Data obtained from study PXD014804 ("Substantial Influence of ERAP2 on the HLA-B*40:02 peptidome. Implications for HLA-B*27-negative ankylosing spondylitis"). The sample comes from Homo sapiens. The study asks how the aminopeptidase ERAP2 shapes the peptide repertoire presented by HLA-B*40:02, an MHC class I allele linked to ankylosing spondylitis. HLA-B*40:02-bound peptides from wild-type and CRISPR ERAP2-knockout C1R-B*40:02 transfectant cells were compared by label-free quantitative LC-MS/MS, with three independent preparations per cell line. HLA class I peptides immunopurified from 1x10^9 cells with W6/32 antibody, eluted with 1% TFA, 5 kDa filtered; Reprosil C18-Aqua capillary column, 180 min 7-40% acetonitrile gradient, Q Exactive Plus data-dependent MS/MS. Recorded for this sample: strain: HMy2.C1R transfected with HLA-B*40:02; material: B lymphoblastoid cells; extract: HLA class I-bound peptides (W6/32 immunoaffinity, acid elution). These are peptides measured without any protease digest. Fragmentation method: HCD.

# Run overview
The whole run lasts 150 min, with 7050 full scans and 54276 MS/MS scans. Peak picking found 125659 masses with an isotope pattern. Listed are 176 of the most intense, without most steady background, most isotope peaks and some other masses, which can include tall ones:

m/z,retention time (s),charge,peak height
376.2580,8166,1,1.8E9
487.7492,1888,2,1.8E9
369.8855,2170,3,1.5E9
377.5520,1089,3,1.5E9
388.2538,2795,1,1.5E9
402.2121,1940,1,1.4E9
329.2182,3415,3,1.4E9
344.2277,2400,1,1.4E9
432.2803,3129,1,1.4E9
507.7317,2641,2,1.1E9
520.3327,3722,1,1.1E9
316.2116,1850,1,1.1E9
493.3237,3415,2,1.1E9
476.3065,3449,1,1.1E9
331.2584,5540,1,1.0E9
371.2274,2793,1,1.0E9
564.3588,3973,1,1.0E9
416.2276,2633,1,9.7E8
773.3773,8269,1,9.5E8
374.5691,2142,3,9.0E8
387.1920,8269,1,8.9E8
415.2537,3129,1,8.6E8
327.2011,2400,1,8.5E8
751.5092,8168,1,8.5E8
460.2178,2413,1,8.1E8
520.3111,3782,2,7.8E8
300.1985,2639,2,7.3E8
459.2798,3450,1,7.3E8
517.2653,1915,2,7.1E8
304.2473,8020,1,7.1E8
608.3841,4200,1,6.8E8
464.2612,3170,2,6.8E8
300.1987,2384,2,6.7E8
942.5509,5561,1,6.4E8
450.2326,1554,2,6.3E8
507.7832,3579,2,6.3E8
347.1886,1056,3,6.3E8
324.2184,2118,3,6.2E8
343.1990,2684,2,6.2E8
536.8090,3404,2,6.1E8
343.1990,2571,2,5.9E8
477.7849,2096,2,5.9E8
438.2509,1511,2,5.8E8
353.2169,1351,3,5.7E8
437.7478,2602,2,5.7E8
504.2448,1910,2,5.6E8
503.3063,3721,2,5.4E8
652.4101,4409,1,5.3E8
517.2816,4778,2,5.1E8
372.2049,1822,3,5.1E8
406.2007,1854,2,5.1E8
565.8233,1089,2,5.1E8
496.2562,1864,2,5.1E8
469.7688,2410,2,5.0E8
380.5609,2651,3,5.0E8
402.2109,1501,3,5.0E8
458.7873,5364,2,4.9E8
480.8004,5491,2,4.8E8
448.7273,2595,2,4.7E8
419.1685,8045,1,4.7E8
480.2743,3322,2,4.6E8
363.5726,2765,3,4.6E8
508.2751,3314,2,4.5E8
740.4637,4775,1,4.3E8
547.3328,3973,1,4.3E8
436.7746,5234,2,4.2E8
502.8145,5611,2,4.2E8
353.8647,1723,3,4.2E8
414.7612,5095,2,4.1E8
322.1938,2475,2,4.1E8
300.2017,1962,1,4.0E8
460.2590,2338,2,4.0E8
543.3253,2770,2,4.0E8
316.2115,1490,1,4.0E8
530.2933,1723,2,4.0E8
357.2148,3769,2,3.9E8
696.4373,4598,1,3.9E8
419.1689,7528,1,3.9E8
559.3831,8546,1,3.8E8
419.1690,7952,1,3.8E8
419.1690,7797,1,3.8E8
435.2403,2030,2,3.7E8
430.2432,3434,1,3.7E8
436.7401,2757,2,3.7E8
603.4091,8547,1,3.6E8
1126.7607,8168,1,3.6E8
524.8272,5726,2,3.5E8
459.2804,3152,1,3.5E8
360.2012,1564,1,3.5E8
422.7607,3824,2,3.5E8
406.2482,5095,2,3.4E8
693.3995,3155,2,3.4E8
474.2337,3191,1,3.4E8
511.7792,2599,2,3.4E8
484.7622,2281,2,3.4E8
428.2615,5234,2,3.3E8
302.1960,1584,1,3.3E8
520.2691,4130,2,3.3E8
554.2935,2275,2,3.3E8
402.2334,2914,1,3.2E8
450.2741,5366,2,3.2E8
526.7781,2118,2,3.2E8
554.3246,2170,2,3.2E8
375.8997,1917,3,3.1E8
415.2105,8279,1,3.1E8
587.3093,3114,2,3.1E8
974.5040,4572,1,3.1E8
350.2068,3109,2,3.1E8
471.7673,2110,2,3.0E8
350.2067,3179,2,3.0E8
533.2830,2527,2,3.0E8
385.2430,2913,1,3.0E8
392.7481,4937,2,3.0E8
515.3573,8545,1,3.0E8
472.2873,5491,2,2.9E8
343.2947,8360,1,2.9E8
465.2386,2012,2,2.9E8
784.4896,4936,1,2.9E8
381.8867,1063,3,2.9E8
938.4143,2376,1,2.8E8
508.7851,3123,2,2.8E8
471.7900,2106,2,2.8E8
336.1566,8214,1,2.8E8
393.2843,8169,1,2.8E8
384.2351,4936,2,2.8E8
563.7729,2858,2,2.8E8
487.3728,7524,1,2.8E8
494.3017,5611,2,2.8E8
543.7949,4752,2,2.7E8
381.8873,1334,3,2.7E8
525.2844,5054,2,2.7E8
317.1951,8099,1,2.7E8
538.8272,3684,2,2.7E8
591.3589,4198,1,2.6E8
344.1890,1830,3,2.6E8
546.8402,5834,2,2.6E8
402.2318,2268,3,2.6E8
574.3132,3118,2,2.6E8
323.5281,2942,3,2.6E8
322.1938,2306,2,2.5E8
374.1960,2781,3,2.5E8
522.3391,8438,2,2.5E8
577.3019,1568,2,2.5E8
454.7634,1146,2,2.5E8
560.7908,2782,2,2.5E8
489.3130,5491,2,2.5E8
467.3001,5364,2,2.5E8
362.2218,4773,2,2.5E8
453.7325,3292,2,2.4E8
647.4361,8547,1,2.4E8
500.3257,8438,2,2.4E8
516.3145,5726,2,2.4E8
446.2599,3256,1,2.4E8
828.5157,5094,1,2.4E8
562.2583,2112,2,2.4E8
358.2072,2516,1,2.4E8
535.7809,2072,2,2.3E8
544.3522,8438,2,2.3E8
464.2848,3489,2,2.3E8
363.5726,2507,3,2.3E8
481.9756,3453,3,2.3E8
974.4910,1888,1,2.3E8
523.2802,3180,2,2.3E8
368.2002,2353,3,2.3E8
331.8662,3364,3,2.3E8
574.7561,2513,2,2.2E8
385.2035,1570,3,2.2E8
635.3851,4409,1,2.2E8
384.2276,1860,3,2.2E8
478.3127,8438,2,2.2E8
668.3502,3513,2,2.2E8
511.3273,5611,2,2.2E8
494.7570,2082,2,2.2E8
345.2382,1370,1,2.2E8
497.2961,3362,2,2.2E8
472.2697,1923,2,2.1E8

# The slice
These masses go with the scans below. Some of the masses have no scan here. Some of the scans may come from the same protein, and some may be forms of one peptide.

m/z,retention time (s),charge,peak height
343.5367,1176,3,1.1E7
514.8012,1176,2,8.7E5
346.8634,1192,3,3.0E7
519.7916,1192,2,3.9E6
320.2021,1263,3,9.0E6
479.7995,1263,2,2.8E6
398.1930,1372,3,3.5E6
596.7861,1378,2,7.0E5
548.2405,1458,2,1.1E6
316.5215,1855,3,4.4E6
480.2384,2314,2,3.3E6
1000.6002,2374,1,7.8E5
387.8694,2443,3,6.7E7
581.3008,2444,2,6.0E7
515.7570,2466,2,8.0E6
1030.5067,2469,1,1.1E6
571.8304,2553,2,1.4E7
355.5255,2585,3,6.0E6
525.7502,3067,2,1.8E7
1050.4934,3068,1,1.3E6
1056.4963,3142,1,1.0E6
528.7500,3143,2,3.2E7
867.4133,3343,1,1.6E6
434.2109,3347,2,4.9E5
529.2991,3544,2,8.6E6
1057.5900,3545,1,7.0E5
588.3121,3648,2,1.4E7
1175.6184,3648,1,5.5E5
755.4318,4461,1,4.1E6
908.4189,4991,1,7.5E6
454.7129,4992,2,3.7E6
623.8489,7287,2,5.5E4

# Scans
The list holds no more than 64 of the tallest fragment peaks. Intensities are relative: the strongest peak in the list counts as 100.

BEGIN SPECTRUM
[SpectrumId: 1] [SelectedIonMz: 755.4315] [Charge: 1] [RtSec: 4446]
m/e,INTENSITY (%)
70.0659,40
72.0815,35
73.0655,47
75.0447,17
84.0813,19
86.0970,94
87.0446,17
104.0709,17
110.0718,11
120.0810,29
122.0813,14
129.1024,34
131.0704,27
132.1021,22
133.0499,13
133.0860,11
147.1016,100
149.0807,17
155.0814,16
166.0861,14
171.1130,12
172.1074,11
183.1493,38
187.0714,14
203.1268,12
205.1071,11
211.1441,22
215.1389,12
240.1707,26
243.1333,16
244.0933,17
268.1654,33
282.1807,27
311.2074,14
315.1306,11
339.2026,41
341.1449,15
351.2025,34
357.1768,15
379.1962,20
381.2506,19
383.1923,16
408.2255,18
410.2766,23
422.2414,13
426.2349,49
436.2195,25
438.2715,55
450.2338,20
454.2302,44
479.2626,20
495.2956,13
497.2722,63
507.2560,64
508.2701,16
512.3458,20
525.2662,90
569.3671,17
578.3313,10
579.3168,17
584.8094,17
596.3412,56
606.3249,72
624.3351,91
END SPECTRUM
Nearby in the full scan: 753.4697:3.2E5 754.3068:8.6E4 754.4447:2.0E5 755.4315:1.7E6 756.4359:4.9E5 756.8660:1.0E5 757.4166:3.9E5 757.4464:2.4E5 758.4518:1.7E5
Explained peaks: 132.1021 y1 +I; 512.3458 y5; 569.3671 y6 +G; 187.0714 b2 +GE; 244.0933 b3 +G; 341.1449 b4 +P; 454.2302 b5 +I; 525.2662 b6 +A; 624.3351 b7 +V; 436.2195 b5-18; 507.2560 b6-18; 606.3249 b7-18; 426.2349 a5; 497.2722 a6; 596.3412 a7; 268.1654 int. GPI; 282.1807 int. PIA; 339.2026 int. GPIA; 381.2506 int. PIAV; 70.0659 Imm-P; 72.0815 Imm-V; 86.0970 Imm-L/I
Peptide matches: {"GEGPIAVI": 0.99}

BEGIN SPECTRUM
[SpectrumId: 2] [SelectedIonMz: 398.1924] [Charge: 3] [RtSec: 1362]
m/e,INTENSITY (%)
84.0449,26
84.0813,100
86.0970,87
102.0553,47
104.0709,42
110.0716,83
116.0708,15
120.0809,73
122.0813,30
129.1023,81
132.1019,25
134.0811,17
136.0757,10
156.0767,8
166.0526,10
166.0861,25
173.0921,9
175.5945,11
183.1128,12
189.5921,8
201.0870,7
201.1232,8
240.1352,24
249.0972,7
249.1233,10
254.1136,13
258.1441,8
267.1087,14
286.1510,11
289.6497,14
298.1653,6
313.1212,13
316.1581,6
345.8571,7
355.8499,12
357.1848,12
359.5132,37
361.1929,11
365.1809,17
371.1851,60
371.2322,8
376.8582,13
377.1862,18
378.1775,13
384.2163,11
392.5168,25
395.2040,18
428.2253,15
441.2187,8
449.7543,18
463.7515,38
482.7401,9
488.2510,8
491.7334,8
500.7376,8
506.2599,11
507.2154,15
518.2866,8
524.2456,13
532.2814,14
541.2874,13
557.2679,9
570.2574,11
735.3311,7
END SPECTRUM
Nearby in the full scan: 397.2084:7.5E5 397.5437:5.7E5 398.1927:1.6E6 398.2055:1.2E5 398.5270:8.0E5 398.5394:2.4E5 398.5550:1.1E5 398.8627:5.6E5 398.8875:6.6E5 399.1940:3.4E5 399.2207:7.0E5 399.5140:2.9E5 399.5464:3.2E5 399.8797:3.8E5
Explained peaks: 166.0861 y1 +F; 313.1212 y2 +M[+15.9949]; 441.2187 y3 +K; 570.2574 y4 +E; 258.1441 b2 +KE; 395.2040 b3 +H; 524.2456 b4 +E; 249.1233 y2-64; 506.2599 y4-64; 240.1352 b2-18; 378.1775 b3-17; 189.5921 b3-17^2+; 507.2154 b4-17; 254.1136 b4-17^2+; 735.3311 b6-17; 376.8582 precursor-64^3+; 392.5168 precursor-17^3+; 84.0449 Imm-E-18; 84.0813 Imm-K-17; 102.0553 Imm-E; 110.0716 Imm-H; 120.0809 Imm-F
Peptide matches: {"KEHEVEKM[+15.9949]F": 0.99}

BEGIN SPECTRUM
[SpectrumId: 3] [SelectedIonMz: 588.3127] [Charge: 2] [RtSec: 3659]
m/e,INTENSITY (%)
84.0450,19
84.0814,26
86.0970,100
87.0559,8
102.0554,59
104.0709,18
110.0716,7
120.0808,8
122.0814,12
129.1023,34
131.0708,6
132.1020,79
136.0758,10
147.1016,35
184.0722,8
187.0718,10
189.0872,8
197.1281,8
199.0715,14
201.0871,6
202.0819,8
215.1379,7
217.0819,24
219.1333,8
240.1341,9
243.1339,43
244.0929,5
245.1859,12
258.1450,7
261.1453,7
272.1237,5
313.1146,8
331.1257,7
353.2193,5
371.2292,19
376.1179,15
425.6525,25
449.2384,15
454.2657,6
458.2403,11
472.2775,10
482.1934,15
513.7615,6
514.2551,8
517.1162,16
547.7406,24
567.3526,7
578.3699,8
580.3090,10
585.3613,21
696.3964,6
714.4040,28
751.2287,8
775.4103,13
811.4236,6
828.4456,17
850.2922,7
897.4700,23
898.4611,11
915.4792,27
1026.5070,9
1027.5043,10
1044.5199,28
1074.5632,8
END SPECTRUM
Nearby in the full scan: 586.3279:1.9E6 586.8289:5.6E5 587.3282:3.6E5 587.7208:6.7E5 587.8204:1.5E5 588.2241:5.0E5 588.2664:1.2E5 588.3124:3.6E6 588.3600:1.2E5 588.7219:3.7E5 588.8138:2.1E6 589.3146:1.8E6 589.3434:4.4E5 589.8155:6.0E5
Explained peaks: 132.1020 y1 +L; 261.1453 y2 +E; 258.1450 b2 +KE; 371.2292 b3 +L; 472.2775 b4 +T; 585.3613 b5 +L; 714.4040 b6 +E; 828.4456 b7 +N; 915.4792 b8 +S; 458.2403 b8^2+; 1044.5199 b9 +E; 243.1339 y2-18; 240.1341 b2-18; 353.2193 b3-18; 454.2657 b4-18; 567.3526 b5-18; 696.3964 b6-18; 811.4236 b7-17; 897.4700 b8-18; 449.2384 b8-18^2+; 1026.5070 b9-18; 1027.5043 b9-17; 513.7615 b9-18^2+; 514.2551 b9-17^2+; 184.0722 int. NS-18; 189.0872 int. SE-28; 197.1281 int. LT-18; 199.0715 int. SE-18; 202.0819 int. NS; 215.1379 int. LT; 217.0819 int. SE; 244.0929 int. EN; 313.1146 int. ENS-18; 331.1257 int. ENS; 84.0450 Imm-E-18; 84.0814 Imm-K-17; 86.0970 Imm-L/I; 87.0559 Imm-N; 102.0554 Imm-E
Peptide matches: {"KELTLENSEL": 0.99}

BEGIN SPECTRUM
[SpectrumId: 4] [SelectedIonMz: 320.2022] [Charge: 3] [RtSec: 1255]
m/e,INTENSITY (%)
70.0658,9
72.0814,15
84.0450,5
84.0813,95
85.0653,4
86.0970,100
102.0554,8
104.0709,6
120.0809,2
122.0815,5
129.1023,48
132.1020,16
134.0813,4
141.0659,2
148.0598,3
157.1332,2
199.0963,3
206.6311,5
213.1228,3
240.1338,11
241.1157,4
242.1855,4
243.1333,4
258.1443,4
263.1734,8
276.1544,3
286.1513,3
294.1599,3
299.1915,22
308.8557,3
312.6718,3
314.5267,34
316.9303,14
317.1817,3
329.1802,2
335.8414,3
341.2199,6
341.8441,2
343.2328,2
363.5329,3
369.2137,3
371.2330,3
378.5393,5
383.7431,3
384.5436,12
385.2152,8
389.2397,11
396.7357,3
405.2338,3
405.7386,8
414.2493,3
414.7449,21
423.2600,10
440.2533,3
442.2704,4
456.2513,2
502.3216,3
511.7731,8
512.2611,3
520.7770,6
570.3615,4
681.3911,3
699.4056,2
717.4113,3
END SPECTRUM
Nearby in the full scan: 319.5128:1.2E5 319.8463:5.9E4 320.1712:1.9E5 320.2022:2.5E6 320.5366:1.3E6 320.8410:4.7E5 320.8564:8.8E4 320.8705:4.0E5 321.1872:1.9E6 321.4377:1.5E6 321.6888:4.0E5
Explained peaks: 132.1020 y1 +I; 389.2397 y3 +KE; 502.3216 y4 +L; 258.1443 b2 +KE; 329.1802 b3 +A; 570.3615 b5 +KL; 414.2493 b7^2+ +KE; 243.1333 y2-18; 371.2330 y3-18; 240.1338 b2-18; 241.1157 b2-17; 440.2533 b4-17; 341.2199 b6-17^2+; 405.7386 b7-17^2+; 314.5267 precursor-17^3+; 84.0450 Imm-E-18; 84.0813 Imm-K-17; 86.0970 Imm-L/I; 102.0554 Imm-E
Peptide matches: {"KEAKLKEI": 0.60, "KEKAIKEL": 0.30}

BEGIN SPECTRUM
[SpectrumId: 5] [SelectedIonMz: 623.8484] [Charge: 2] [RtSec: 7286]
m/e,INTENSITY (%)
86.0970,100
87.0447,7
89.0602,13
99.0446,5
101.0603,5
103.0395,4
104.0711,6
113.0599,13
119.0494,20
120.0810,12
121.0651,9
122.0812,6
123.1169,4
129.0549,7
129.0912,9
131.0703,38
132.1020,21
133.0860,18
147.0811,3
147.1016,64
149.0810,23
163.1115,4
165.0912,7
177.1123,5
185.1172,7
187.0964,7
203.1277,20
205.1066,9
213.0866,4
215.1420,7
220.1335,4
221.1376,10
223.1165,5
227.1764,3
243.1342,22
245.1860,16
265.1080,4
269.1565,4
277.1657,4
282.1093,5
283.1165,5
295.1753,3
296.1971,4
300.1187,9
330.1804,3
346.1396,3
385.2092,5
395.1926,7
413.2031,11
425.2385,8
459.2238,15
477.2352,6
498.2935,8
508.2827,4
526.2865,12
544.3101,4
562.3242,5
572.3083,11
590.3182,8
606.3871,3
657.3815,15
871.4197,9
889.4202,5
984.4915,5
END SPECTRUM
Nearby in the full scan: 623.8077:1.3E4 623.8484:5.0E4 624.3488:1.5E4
Explained peaks: 132.1020 y1 +I; 245.1860 y2 +L; 657.3815 y6; 243.1342 b2 +IE; 477.2352 b4 +FS; 590.3182 b5 +I; 227.1764 y2-18; 459.2238 b4-18; 572.3083 b5-18; 871.4197 b8-18; 215.1420 a2; 562.3242 a5; 282.1093 int. PDS-18; 300.1187 int. PDS; 413.2031 int. SIPD; 526.2865 int. PDSLL; 86.0970 Imm-L/I; 120.0810 Imm-F
Peptide matches: {"IEFSIPDSLLI": 0.99}

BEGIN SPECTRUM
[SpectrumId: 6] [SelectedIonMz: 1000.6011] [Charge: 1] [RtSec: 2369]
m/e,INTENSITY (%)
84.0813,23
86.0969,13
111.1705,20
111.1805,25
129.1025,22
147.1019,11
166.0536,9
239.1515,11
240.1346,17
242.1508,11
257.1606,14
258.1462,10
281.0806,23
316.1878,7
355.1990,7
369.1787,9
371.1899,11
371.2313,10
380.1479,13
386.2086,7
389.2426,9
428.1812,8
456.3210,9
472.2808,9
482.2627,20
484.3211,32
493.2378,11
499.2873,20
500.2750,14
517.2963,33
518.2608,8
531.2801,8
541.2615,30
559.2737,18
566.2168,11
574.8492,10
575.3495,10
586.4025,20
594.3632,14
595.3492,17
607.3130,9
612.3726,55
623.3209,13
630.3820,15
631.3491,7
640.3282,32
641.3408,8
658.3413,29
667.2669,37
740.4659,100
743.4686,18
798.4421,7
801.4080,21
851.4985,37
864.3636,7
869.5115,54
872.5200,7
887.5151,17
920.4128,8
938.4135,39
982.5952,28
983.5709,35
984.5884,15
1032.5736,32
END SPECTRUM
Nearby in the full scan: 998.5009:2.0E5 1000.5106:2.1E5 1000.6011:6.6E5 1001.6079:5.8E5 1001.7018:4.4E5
Explained peaks: 389.2426 y3 +KEL; 517.2963 y4 +Q; 630.3820 y5 +L; 743.4686 y6 +I; 872.5200 y7 +E; 258.1462 b2 +KE; 371.2313 b3 +I; 484.3211 b4 +L; 612.3726 b5 +Q; 740.4659 b6 +K; 869.5115 b7 +E; 499.2873 y4-18; 500.2750 y4-17; 594.3632 b5-18; 595.3492 b5-17; 851.4985 b7-18; 456.3210 a4; 982.5952 precursor-18; 983.5709 precursor-17; 242.1508 int. LQ; 257.1606 int. QK; 84.0813 Imm-K-17; 86.0969 Imm-L/I
Peptide matches: {"KEILQKEL": 0.60, "KELIQKEL": 0.30}

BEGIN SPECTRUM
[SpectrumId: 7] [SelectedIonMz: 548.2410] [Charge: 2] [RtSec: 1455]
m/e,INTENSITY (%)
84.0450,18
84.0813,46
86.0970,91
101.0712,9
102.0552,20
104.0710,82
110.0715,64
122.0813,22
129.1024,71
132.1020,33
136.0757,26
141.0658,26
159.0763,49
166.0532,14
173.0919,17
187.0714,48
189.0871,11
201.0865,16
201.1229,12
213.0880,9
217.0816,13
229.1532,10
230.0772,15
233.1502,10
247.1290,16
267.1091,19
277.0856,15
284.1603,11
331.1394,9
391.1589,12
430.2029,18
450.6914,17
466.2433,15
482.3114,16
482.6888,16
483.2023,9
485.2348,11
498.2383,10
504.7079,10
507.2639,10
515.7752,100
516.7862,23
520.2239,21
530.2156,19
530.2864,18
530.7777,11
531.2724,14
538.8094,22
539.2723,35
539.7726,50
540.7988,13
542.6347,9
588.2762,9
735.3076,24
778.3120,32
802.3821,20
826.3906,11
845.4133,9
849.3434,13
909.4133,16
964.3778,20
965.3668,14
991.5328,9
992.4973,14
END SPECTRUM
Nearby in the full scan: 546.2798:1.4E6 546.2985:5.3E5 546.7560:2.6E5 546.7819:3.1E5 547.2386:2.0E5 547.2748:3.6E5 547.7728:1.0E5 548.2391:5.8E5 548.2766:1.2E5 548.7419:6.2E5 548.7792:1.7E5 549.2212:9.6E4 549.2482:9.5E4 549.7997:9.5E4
Explained peaks: 132.1020 y1 +L; 247.1290 y2 +D; 909.4133 y8; 187.0714 b2 +GE; 430.2029 b4 +SR; 588.2762 b6 +TG; 735.3076 b7 +M[+15.9949]; 849.3434 b8 +N; 964.3778 b9 +D; 482.6888 b9^2+; 845.4133 y8-64; 159.0763 a2; 84.0450 Imm-E-18; 86.0970 Imm-L/I; 102.0552 Imm-E
Peptide matches: {"GESRTGM[+15.9949]NDL": 0.99}

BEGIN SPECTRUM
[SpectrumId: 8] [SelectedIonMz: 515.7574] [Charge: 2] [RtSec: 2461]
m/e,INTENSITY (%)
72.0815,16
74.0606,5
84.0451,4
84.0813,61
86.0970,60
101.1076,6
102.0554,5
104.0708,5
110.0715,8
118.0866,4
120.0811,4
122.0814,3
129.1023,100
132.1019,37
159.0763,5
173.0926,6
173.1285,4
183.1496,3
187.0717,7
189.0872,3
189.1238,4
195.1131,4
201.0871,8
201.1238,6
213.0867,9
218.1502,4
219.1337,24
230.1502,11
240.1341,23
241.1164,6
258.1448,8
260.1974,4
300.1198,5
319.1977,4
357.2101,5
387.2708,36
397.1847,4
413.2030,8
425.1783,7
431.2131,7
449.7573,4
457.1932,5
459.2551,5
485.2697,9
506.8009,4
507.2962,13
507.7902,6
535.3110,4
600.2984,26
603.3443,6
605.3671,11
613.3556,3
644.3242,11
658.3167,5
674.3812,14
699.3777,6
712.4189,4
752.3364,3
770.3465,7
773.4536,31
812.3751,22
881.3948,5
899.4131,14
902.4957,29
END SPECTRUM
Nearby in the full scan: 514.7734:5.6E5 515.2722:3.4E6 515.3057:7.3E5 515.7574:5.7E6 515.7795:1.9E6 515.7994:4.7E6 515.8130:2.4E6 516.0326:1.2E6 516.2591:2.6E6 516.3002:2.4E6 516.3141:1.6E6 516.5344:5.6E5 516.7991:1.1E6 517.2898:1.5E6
Explained peaks: 132.1019 y1 +L; 219.1337 y2 +S; 431.2131 y4 +PD; 258.1448 b2 +KE; 485.2697 b4 +QV; 600.2984 b5 +D; 812.3751 b7 +PD; 899.4131 b8 +S; 201.1238 y2-18; 413.2030 y4-18; 240.1341 b2-18; 241.1164 b2-17; 881.3948 b8-18; 101.1076 a1; 230.1502 a2; 300.1198 int. PDS; 72.0815 Imm-V; 84.0451 Imm-E-18; 84.0813 Imm-K-17; 86.0970 Imm-L/I; 102.0554 Imm-E
Peptide matches: {"KEQVDPDSL": 0.99}

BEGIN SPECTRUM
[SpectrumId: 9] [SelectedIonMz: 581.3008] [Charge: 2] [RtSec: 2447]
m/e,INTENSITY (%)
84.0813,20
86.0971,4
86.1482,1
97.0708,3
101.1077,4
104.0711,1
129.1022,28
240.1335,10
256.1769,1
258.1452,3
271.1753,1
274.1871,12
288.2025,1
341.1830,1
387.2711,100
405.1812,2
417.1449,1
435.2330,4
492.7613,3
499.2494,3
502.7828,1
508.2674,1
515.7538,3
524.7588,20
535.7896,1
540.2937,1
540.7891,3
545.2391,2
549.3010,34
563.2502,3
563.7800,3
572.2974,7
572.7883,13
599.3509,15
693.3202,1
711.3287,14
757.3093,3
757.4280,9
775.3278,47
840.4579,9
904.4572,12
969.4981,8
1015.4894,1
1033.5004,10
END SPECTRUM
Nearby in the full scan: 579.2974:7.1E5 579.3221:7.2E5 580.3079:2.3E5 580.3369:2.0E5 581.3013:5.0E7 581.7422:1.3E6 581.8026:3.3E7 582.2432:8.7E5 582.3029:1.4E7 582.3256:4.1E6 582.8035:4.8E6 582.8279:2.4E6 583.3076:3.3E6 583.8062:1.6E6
Explained peaks: 288.2025 y2 +RI; 387.2711 y3 +V; 599.3509 y5 +PD; 757.4280 y7 +GT; 904.4572 y8 +M[+15.9949]; 1033.5004 y9 +E; 258.1452 b2 +KE; 405.1812 b3 +M[+15.9949]; 563.2502 b5 +GT; 775.3278 b7 +PD; 515.7538 b9^2+ +VR; 271.1753 y2-17; 840.4579 y8-64; 969.4981 y9-64; 1015.4894 y9-18; 240.1335 b2-18; 341.1830 b3-64; 499.2494 b5-64; 545.2391 b5-18; 711.3287 b7-64; 101.1077 a1; 549.3010 precursor-64^2+; 572.2974 precursor-18^2+; 572.7883 precursor-17^2+; 256.1769 int. VR; 84.0813 Imm-K-17; 86.0971 Imm-L/I
Peptide matches: {"KEM[+15.9949]GTPDVRI": 0.99}

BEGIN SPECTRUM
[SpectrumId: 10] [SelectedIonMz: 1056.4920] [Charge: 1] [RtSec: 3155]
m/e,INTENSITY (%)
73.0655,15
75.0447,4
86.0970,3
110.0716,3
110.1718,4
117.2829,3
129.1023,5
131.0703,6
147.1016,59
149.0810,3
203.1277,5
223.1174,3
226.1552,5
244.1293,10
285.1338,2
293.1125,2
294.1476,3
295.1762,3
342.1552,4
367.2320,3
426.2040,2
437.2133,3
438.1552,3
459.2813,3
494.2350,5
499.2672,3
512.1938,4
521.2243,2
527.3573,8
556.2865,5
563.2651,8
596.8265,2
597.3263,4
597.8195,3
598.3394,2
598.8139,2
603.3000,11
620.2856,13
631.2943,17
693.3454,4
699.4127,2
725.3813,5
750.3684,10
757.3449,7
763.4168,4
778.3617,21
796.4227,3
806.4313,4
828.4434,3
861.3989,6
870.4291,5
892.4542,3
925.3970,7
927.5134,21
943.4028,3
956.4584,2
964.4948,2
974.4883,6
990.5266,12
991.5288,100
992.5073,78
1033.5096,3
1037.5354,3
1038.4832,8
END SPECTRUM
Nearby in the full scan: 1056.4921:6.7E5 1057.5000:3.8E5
Explained peaks: 426.2040 y3 +FM[+15.9949]L; 563.2651 y4 +H; 620.2856 y5 +G; 757.3449 y6 +H; 870.4291 y7 +L; 437.2133 b4; 494.2350 b5 +G; 631.2943 b6 +H; 778.3617 b7 +F; 925.3970 b8 +M[+15.9949]; 499.2672 y4-64; 556.2865 y5-64; 693.3454 y6-64; 806.4313 y7-64; 861.3989 b8-64; 603.3000 a6; 750.3684 a7; 1038.4832 precursor-18; 86.0970 Imm-L/I; 110.0716 Imm-H
Peptide matches: {"GELHGHFM[+15.9949]L": 0.99}

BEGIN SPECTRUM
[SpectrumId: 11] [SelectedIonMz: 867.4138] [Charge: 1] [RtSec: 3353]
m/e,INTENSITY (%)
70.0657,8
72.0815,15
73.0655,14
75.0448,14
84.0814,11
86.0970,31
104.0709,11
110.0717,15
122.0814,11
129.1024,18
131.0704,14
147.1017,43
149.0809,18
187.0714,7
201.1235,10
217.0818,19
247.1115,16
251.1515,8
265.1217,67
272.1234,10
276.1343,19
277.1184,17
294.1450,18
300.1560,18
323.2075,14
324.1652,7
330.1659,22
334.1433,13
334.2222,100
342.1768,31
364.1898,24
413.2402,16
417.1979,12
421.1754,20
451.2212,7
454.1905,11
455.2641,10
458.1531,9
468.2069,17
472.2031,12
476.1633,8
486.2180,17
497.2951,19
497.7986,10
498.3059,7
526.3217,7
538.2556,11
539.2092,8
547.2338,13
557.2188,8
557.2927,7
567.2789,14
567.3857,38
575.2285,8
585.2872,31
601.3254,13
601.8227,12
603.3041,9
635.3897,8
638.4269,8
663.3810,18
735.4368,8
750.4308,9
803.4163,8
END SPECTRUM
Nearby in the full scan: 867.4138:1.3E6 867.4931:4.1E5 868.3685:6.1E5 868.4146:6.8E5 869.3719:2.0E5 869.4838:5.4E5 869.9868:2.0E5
Explained peaks: 265.1217 y2 +M[+15.9949]V; 364.1898 y3 +V; 451.2212 y4 +S; 538.2556 y5 +S; 217.0818 b2 +SE; 330.1659 b3 +I; 417.1979 b4 +S; 603.3041 b6 +SV; 201.1235 y2-64; 247.1115 y2-18; 486.2180 b5-18; 585.2872 b6-18; 803.4163 precursor-64; 334.1433 int. SVM[+15.9949]; 421.1754 int. SSVM[+15.9949]; 72.0815 Imm-V; 86.0970 Imm-L/I
Peptide matches: {"SEISSVM[+15.9949]V": 0.99}

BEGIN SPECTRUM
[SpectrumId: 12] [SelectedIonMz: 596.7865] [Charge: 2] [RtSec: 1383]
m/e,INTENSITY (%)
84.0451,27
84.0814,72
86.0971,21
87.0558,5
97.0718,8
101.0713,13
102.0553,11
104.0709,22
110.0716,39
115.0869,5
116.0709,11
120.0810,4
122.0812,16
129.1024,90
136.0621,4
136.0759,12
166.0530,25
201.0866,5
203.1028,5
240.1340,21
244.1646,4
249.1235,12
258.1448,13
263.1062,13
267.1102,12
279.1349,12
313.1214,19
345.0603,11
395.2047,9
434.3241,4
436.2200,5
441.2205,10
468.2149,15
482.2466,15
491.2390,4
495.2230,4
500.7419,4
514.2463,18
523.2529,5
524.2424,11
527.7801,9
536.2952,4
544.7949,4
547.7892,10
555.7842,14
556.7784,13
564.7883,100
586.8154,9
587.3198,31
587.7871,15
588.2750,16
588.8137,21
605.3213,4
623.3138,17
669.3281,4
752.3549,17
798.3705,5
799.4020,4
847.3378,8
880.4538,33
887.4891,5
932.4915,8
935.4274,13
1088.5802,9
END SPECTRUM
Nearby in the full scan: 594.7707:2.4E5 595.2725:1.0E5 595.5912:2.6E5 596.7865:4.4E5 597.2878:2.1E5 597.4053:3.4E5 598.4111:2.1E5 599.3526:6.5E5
The same neutral mass as scan 2, at another charge and at about the same time. Shared peaks include scan 2's b2, b3, b4, y2 and y3.
Explained peaks: 313.1214 y2 +M[+15.9949]F; 441.2205 y3 +K; 669.3281 y5 +VE; 798.3705 y6 +E; 935.4274 y7 +H; 468.2149 y7^2+; 258.1448 b2 +KE; 395.2047 b3 +H; 524.2424 b4 +E; 623.3138 b5 +V; 752.3549 b6 +E; 880.4538 b7 +K; 514.2463 b8^2+ +M[+15.9949]; 249.1235 y2-64; 436.2200 y7-64^2+; 240.1340 b2-18; 564.7883 precursor-64^2+; 587.7871 precursor-18^2+; 588.2750 precursor-17^2+; 495.2230 int. EHEV; 84.0451 Imm-E-18; 84.0814 Imm-K-17; 102.0553 Imm-E; 110.0716 Imm-H; 120.0810 Imm-F
Peptide matches: {"KEHEVEKM[+15.9949]F": 0.99}

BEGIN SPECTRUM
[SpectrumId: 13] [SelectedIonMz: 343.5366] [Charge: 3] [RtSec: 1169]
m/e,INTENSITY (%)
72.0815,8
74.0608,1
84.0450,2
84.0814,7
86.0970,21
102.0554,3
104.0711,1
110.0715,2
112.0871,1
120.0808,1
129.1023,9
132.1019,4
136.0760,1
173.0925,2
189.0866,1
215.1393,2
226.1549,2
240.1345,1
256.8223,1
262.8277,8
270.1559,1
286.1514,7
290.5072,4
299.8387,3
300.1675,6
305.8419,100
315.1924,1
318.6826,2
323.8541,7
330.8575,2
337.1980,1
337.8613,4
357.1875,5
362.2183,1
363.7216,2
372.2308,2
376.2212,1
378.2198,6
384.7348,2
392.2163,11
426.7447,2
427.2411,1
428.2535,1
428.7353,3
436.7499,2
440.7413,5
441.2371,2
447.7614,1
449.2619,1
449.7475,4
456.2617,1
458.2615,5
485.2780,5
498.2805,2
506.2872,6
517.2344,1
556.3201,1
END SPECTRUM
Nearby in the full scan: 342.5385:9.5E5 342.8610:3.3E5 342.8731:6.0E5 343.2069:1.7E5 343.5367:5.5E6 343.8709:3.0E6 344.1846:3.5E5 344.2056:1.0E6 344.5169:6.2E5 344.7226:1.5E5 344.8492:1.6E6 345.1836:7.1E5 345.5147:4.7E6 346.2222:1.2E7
Explained peaks: 132.1019 y1 +L; 372.2308 y6^2+; 436.7499 y7^2+ +E; 286.1514 b2 +RE; 357.1875 b3 +A; 456.2617 b4 +V; 384.7348 b6^2+ +RR; 449.2619 b7^2+ +E; 556.3201 y4-17; 363.7216 y6-17^2+; 376.2212 b6-17^2+; 440.7413 b7-17^2+; 337.8613 precursor-17^3+; 72.0815 Imm-V; 84.0450 Imm-E-18; 86.0970 Imm-L/I; 102.0554 Imm-E; 112.0871 Imm-R-17
Peptide matches: {"REAVRREL": 0.99}

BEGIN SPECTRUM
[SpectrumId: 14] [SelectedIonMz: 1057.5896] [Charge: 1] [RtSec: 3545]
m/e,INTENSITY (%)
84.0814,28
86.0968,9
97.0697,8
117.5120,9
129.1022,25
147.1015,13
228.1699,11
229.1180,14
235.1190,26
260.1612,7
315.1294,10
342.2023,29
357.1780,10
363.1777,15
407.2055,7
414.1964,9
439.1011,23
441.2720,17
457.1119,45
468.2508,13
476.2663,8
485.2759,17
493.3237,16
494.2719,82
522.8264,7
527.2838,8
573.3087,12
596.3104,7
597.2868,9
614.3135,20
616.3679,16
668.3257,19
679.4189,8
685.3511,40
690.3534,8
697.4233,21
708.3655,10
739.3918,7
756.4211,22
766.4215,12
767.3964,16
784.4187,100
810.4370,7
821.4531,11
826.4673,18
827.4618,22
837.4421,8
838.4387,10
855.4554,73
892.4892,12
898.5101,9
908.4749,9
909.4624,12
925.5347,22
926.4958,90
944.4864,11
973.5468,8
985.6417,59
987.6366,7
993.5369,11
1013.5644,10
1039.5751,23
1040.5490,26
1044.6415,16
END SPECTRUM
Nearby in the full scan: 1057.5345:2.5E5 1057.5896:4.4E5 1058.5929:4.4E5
Explained peaks: 485.2759 b4; 614.3135 b5 +E; 685.3511 b6 +A; 784.4187 b7 +V; 855.4554 b8 +A; 926.4958 b9 +A; 597.2868 b5-17; 668.3257 b6-17; 767.3964 b7-17; 837.4421 b8-18; 908.4749 b9-18; 909.4624 b9-17; 756.4211 a7; 827.4618 a8; 1039.5751 precursor-18; 315.1294 int. NEA; 357.1780 int. ELN; 414.1964 int. NEAV; 84.0814 Imm-K-17; 86.0968 Imm-L/I
Peptide matches: {"KELNEAVAAL": 0.99}

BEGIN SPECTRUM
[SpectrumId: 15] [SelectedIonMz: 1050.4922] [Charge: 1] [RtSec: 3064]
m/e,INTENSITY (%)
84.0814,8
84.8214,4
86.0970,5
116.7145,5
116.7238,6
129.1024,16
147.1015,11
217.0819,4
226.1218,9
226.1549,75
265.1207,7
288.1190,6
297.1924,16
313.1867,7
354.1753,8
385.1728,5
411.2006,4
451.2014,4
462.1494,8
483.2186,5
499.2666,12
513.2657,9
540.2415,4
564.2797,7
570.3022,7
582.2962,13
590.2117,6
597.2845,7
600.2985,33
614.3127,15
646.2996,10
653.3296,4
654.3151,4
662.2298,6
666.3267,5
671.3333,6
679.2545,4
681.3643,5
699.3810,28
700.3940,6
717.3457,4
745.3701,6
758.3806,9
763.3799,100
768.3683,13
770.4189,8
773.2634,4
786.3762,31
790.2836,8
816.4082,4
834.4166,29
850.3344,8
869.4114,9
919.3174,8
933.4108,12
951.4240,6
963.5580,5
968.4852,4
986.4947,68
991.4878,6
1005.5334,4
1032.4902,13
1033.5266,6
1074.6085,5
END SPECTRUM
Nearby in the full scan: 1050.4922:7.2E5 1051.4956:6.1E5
Explained peaks: 265.1207 y2 +M[+15.9949]V; 451.2014 y3 +W; 666.3267 y5 +KS; 763.3799 y6 +P; 834.4166 y7 +A; 217.0819 b2 +SE; 288.1190 b3 +A; 385.1728 b4 +P; 513.2657 b5 +K; 600.2985 b6 +S; 786.3762 b7 +W; 933.4108 b8 +M[+15.9949]; 699.3810 y6-64; 745.3701 y6-18; 770.4189 y7-64; 816.4082 y7-18; 768.3683 b7-18; 869.4114 b8-64; 758.3806 a7; 986.4947 precursor-64; 1032.4902 precursor-18; 297.1924 int. APK; 313.1867 int. PKS; 499.2666 int. PKSW; 646.2996 int. PKSWM[+15.9949]; 84.0814 Imm-K-17
Peptide matches: {"SEAPKSWM[+15.9949]V": 0.99}

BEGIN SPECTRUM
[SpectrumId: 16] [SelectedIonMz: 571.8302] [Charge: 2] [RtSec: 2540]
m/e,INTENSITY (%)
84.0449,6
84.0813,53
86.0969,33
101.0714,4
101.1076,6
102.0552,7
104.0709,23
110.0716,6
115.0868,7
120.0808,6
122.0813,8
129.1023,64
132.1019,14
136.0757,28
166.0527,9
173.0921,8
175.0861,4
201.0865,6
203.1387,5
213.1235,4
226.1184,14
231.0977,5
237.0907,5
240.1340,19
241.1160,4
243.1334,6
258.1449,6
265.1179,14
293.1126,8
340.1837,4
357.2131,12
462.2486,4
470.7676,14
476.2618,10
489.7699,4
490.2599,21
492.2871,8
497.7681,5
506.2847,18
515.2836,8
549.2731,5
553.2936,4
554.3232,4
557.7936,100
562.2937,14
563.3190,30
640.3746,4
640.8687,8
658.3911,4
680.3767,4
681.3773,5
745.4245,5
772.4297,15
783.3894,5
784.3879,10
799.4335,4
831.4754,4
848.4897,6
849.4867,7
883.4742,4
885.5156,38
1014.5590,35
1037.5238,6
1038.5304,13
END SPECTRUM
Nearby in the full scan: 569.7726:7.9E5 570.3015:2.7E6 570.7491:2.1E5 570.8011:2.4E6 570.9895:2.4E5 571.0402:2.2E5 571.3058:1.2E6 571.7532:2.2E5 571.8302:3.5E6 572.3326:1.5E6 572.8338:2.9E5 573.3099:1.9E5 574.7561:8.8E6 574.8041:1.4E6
Explained peaks: 132.1019 y1 +L; 203.1387 y2 +A; 658.3911 y6; 772.4297 y7 +N; 885.5156 y8 +L; 1014.5590 y9 +E; 258.1449 b2 +KE; 470.7676 b8^2+; 506.2847 b9^2+ +A; 640.3746 y6-18; 240.1340 b2-18; 241.1160 b2-17; 462.2486 b8-17^2+; 497.7681 b9-17^2+; 101.1076 a1; 563.3190 precursor-17^2+; 84.0449 Imm-E-18; 84.0813 Imm-K-17; 86.0969 Imm-L/I; 102.0552 Imm-E
Peptide matches: {"KELNERVAAL": 0.99}

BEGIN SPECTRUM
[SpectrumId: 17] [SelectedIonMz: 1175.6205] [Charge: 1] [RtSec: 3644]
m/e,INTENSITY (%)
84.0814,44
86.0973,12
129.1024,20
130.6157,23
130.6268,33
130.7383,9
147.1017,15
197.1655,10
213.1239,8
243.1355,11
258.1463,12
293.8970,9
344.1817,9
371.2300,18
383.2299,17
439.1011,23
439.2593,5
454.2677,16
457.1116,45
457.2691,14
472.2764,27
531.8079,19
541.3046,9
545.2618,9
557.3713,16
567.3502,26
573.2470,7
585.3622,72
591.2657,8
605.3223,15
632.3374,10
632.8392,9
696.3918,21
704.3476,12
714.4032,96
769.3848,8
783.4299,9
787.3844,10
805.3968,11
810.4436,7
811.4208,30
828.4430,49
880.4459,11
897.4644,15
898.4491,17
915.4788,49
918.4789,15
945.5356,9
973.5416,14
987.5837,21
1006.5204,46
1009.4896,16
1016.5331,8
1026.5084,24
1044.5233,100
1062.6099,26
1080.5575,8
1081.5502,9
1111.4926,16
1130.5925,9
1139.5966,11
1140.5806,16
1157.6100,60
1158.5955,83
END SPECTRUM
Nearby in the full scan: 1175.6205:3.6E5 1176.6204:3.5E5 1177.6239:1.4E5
Same neutral mass as scan 3, in a different charge state and at about the same time. The peaks in common include scan 3's b2, b3, b4, b5, b6, b7, b8 and b9.
Explained peaks: 591.2657 y5; 704.3476 y6 +L; 805.3968 y7 +T; 918.4789 y8 +L; 258.1463 b2 +KE; 371.2300 b3 +L; 472.2764 b4 +T; 585.3622 b5 +L; 714.4032 b6 +E; 828.4430 b7 +N; 915.4788 b8 +S; 1044.5233 b9 +E; 243.1355 y2-18; 573.2470 y5-18; 787.3844 y7-18; 567.3502 b5-18; 696.3918 b6-18; 810.4436 b7-18; 811.4208 b7-17; 897.4644 b8-18; 898.4491 b8-17; 1026.5084 b9-18; 557.3713 a5; 1016.5331 a9; 1157.6100 precursor-18; 1158.5955 precursor-17; 344.1817 int. ELT; 457.2691 int. ELTL; 84.0814 Imm-K-17; 86.0973 Imm-L/I
Peptide matches: {"KELTLENSEL": 0.99}

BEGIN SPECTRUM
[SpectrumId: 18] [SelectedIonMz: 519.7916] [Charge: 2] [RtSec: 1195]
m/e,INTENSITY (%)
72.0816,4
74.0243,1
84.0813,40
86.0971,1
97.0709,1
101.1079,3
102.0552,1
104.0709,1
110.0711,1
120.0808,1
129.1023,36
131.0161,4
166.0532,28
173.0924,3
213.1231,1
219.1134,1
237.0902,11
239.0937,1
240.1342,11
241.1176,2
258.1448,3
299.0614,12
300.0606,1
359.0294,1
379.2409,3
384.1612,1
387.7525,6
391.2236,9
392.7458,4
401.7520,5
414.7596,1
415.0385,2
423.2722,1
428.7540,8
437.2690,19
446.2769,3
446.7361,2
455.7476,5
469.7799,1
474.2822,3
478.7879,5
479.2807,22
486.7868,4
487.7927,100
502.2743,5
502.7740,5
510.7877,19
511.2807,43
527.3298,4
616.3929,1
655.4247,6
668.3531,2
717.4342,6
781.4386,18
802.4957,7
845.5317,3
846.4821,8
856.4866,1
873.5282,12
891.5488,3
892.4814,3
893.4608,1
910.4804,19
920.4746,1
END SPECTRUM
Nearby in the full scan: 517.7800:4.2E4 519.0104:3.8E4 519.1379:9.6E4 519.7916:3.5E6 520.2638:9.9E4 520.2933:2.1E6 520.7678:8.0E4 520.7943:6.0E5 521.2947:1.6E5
Explained peaks: 166.0532 y1 +M[+15.9949]; 237.0902 y2 +A; 384.1612 y3 +F; 668.3531 y5 +RK; 781.4386 y6 +I; 391.2236 y6^2+; 910.4804 y7 +E; 455.7476 y7^2+; 258.1448 b2 +KE; 527.3298 b4 +IR; 655.4247 b5 +K; 802.4957 b6 +F; 401.7520 b6^2+; 873.5282 b7 +A; 437.2690 b7^2+; 173.0924 y2-64; 846.4821 y7-64; 893.4608 y7-17; 446.7361 y7-18^2+; 240.1342 b2-18; 241.1176 b2-17; 392.7458 b6-18^2+; 428.7540 b7-17^2+; 101.1079 a1; 845.5317 a7; 487.7927 precursor-64^2+; 510.7877 precursor-18^2+; 511.2807 precursor-17^2+; 219.1134 int. FA; 84.0813 Imm-K-17; 86.0971 Imm-L/I; 102.0552 Imm-E; 120.0808 Imm-F
Peptide matches: {"KEIRKFAM[+15.9949]": 0.99}

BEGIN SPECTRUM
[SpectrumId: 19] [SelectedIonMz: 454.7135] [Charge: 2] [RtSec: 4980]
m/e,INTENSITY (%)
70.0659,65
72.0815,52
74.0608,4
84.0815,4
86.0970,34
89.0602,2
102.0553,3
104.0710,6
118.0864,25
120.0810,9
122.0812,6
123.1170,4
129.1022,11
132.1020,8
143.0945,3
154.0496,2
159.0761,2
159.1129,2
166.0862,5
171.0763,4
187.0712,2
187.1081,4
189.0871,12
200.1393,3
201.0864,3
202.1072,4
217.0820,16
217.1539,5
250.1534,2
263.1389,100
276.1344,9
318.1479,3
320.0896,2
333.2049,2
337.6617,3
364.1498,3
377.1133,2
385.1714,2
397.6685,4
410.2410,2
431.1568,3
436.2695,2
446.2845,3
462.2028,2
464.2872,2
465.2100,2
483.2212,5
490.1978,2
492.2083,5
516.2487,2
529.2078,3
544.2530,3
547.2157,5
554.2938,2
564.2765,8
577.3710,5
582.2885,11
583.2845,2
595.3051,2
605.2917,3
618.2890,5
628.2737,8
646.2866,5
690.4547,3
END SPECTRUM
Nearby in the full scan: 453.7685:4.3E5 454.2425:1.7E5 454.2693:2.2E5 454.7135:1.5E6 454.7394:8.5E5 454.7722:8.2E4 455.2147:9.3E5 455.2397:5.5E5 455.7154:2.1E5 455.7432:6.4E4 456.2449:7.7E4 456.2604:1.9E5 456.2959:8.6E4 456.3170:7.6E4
Explained peaks: 166.0862 y1 +F; 263.1389 y2 +P; 320.0896 b3 +GDM[+15.9949]; 377.1133 b4 +G; 490.1978 b5 +L; 547.2157 b6 +G; 646.2866 b7 +V; 483.2212 b6-64; 529.2078 b6-18; 582.2885 b7-64; 628.2737 b7-18; 462.2028 a5; 618.2890 a7; 318.1479 int. M[+15.9949]GL; 70.0659 Imm-P; 72.0815 Imm-V; 86.0970 Imm-L/I; 120.0810 Imm-F
Peptide matches: {"GDM[+15.9949]GLGVPF": 0.99}

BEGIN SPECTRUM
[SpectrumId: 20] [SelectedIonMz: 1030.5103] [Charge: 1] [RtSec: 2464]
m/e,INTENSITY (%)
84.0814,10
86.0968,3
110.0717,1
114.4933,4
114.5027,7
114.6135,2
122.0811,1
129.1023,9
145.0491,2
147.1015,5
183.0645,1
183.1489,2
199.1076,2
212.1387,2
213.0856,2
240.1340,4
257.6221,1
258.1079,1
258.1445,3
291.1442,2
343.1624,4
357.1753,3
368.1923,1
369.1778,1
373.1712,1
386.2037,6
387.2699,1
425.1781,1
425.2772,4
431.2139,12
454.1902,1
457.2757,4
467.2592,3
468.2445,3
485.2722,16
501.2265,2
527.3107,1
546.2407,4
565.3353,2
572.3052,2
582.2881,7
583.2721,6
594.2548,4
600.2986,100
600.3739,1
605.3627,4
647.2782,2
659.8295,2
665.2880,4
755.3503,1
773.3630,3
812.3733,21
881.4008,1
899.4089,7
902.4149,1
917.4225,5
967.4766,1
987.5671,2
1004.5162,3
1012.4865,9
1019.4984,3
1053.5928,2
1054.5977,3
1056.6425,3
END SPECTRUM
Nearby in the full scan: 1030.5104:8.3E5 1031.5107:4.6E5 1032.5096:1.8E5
Same neutral mass as scan 8, at another charge and at about the same time. The peaks in common include scan 8's b2, b4, b5, b7, b8 and y4.
Explained peaks: 431.2139 y4; 546.2407 y5 +D; 773.3630 y7 +QV; 902.4149 y8 +E; 258.1445 b2 +KE; 386.2037 b3 +Q; 485.2722 b4 +V; 600.2986 b5 +D; 812.3733 b7 +PD; 899.4089 b8 +S; 755.3503 y7-18; 467.2592 b4-18; 468.2445 b4-17; 582.2881 b5-18; 583.2721 b5-17; 881.4008 b8-18; 457.2757 a4; 572.3052 a5; 1012.4865 precursor-18; 213.0856 int. DP; 258.1079 int. EQ; 343.1624 int. QVD; 357.1753 int. EQV; 84.0814 Imm-K-17; 86.0968 Imm-L/I
Peptide matches: {"KEQVDPDSL": 0.99}

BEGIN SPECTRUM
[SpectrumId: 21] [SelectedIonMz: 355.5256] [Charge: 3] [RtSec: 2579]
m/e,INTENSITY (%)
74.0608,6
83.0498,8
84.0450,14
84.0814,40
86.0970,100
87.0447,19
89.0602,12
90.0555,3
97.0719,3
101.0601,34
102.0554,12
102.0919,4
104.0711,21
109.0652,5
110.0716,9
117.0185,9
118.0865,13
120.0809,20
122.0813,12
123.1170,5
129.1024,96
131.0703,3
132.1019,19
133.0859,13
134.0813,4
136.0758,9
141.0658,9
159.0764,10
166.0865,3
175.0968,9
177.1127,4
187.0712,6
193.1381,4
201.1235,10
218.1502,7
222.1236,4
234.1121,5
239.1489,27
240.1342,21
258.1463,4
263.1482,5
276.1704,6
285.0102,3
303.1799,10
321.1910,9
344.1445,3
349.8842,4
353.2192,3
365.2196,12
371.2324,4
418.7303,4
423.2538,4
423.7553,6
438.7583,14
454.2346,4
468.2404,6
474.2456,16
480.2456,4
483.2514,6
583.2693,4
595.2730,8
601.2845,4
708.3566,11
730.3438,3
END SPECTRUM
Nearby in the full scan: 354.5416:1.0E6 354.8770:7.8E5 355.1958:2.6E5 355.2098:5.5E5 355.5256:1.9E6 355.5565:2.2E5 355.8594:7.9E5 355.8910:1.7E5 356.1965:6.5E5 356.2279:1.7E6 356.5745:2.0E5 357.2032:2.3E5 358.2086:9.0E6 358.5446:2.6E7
Explained peaks: 90.0555 y1 +A; 218.1502 y2 +K; 365.2196 y3 +F; 480.2456 y4 +D; 595.2730 y5 +D; 708.3566 y6 +I; 418.7303 y7^2+ +K; 483.2514 y8^2+ +E; 474.2456 y8-18^2+; 201.1235 a2; 344.1445 int. IDD; 353.2192 int. EKI-18; 371.2324 int. EKI; 84.0450 Imm-E-18; 84.0814 Imm-K-17; 86.0970 Imm-L/I; 102.0554 Imm-E; 120.0809 Imm-F
Peptide matches: {"VEKIDDFKA": 0.99}

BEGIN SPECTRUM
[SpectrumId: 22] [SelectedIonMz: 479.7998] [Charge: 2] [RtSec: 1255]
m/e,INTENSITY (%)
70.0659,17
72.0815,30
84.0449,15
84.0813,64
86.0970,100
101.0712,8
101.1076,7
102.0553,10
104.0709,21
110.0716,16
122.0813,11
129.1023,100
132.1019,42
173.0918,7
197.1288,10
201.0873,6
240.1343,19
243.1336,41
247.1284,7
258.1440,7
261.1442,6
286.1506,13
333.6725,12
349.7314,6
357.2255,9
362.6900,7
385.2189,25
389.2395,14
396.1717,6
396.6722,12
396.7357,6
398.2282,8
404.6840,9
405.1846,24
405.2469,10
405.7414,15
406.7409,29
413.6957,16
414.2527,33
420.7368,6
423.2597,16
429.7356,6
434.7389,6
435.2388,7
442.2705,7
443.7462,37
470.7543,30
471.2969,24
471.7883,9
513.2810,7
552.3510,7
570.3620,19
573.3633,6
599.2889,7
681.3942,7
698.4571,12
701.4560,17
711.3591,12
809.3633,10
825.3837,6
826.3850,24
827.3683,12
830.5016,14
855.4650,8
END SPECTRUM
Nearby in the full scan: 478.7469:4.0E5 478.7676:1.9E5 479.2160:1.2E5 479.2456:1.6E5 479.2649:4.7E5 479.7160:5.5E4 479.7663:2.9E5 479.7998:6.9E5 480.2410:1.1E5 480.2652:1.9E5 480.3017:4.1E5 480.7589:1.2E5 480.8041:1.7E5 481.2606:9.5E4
Explained peaks: 132.1019 y1 +L; 261.1442 y2 +E; 389.2395 y3 +K; 573.3633 y5 +AI; 701.4560 y6 +K; 830.5016 y7 +E; 258.1440 b2 +KE; 570.3620 b5 +KAI; 698.4571 b6 +K; 349.7314 b6^2+; 414.2527 b7^2+ +E; 243.1336 y2-18; 240.1343 b2-18; 552.3510 b5-18; 405.2469 b7-18^2+; 405.7414 b7-17^2+; 101.1076 a1; 84.0449 Imm-E-18; 84.0813 Imm-K-17; 86.0970 Imm-L/I; 102.0553 Imm-E
Peptide matches: {"KEKAIKEL": 0.85, "KEAKLKEI": 0.15}

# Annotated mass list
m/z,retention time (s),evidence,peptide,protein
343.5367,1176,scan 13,REAVRREL,VPS33A
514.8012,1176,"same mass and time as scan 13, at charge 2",REAVRREL,VPS33A
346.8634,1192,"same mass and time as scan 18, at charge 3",KEIRKFAM[+15.9949],RPL31
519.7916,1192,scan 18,KEIRKFAM[+15.9949],RPL31
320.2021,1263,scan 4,KEAKLKEI (uncertain),-
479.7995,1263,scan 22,KEKAIKEL,CLTA
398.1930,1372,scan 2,KEHEVEKM[+15.9949]F,VPS33A
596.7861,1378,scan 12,KEHEVEKM[+15.9949]F,VPS33A
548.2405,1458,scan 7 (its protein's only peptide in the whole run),GESRTGM[+15.9949]NDL,PARG (rests on one peptide)
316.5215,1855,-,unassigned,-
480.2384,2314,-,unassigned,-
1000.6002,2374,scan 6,KEILQKEL (I or L uncertain),CENPF (or a close relative)
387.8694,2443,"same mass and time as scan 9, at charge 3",KEM[+15.9949]GTPDVRI,RPL31
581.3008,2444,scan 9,KEM[+15.9949]GTPDVRI,RPL31
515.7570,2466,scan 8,KEQVDPDSL,SLFN13
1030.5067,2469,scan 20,KEQVDPDSL,SLFN13
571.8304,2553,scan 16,KELNERVAAL,CENPF
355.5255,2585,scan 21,VEKIDDFKA,TYMS
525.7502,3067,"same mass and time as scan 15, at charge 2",SEAPKSWM[+15.9949]V,SLFN13
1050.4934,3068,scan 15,SEAPKSWM[+15.9949]V,SLFN13
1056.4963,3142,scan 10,GELHGHFM[+15.9949]L,ZNF428
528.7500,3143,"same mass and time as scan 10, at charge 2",GELHGHFM[+15.9949]L,ZNF428
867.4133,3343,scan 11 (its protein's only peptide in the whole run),SEISSVM[+15.9949]V,PPP4R2 (rests on one peptide)
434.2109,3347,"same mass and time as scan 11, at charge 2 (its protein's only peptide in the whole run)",SEISSVM[+15.9949]V,PPP4R2 (rests on one peptide)
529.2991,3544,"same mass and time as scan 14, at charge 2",KELNEAVAAL,CENPF
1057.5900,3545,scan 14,KELNEAVAAL,CENPF
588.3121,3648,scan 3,KELTLENSEL,CENPF
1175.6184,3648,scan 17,KELTLENSEL,CENPF
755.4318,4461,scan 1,GEGPIAVI,DDX46
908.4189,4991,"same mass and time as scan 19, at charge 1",GDM[+15.9949]GLGVPF,TYMS
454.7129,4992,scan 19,GDM[+15.9949]GLGVPF,TYMS
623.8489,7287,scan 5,IEFSIPDSLLI,AK2

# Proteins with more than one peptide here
- Scans 2, 12 and 13: 2 peptides of Vacuolar protein sorting-associated protein 33A (VPS33A, Q96AX1). These scans cover residues 16-23 and 56-64 of its 596 residues.
- Scans 3, 6, 14, 16 and 17: 4 peptides of Centromere protein F (CENPF, P49454). These scans cover residues 2266-2275, 2448-2457, 2665-2674 and 2809-2816 of its 3114 residues. 1 of the peptides could also come from a close relative.
- Scans 8, 15 and 20: 2 peptides of Schlafen family member 13 (SLFN13, Q68D06). These scans cover residues 261-269 and 325-333 of its 897 residues.
- Scans 9 and 18: 2 peptides of Large ribosomal subunit protein eL31 (RPL31, P62899). These scans cover residues 47-64 of its 125 residues.
- Scans 19 and 21: 2 peptides of Thymidylate synthase (TYMS, P04818). These scans cover residues 217-225 and 285-293 of its 313 residues.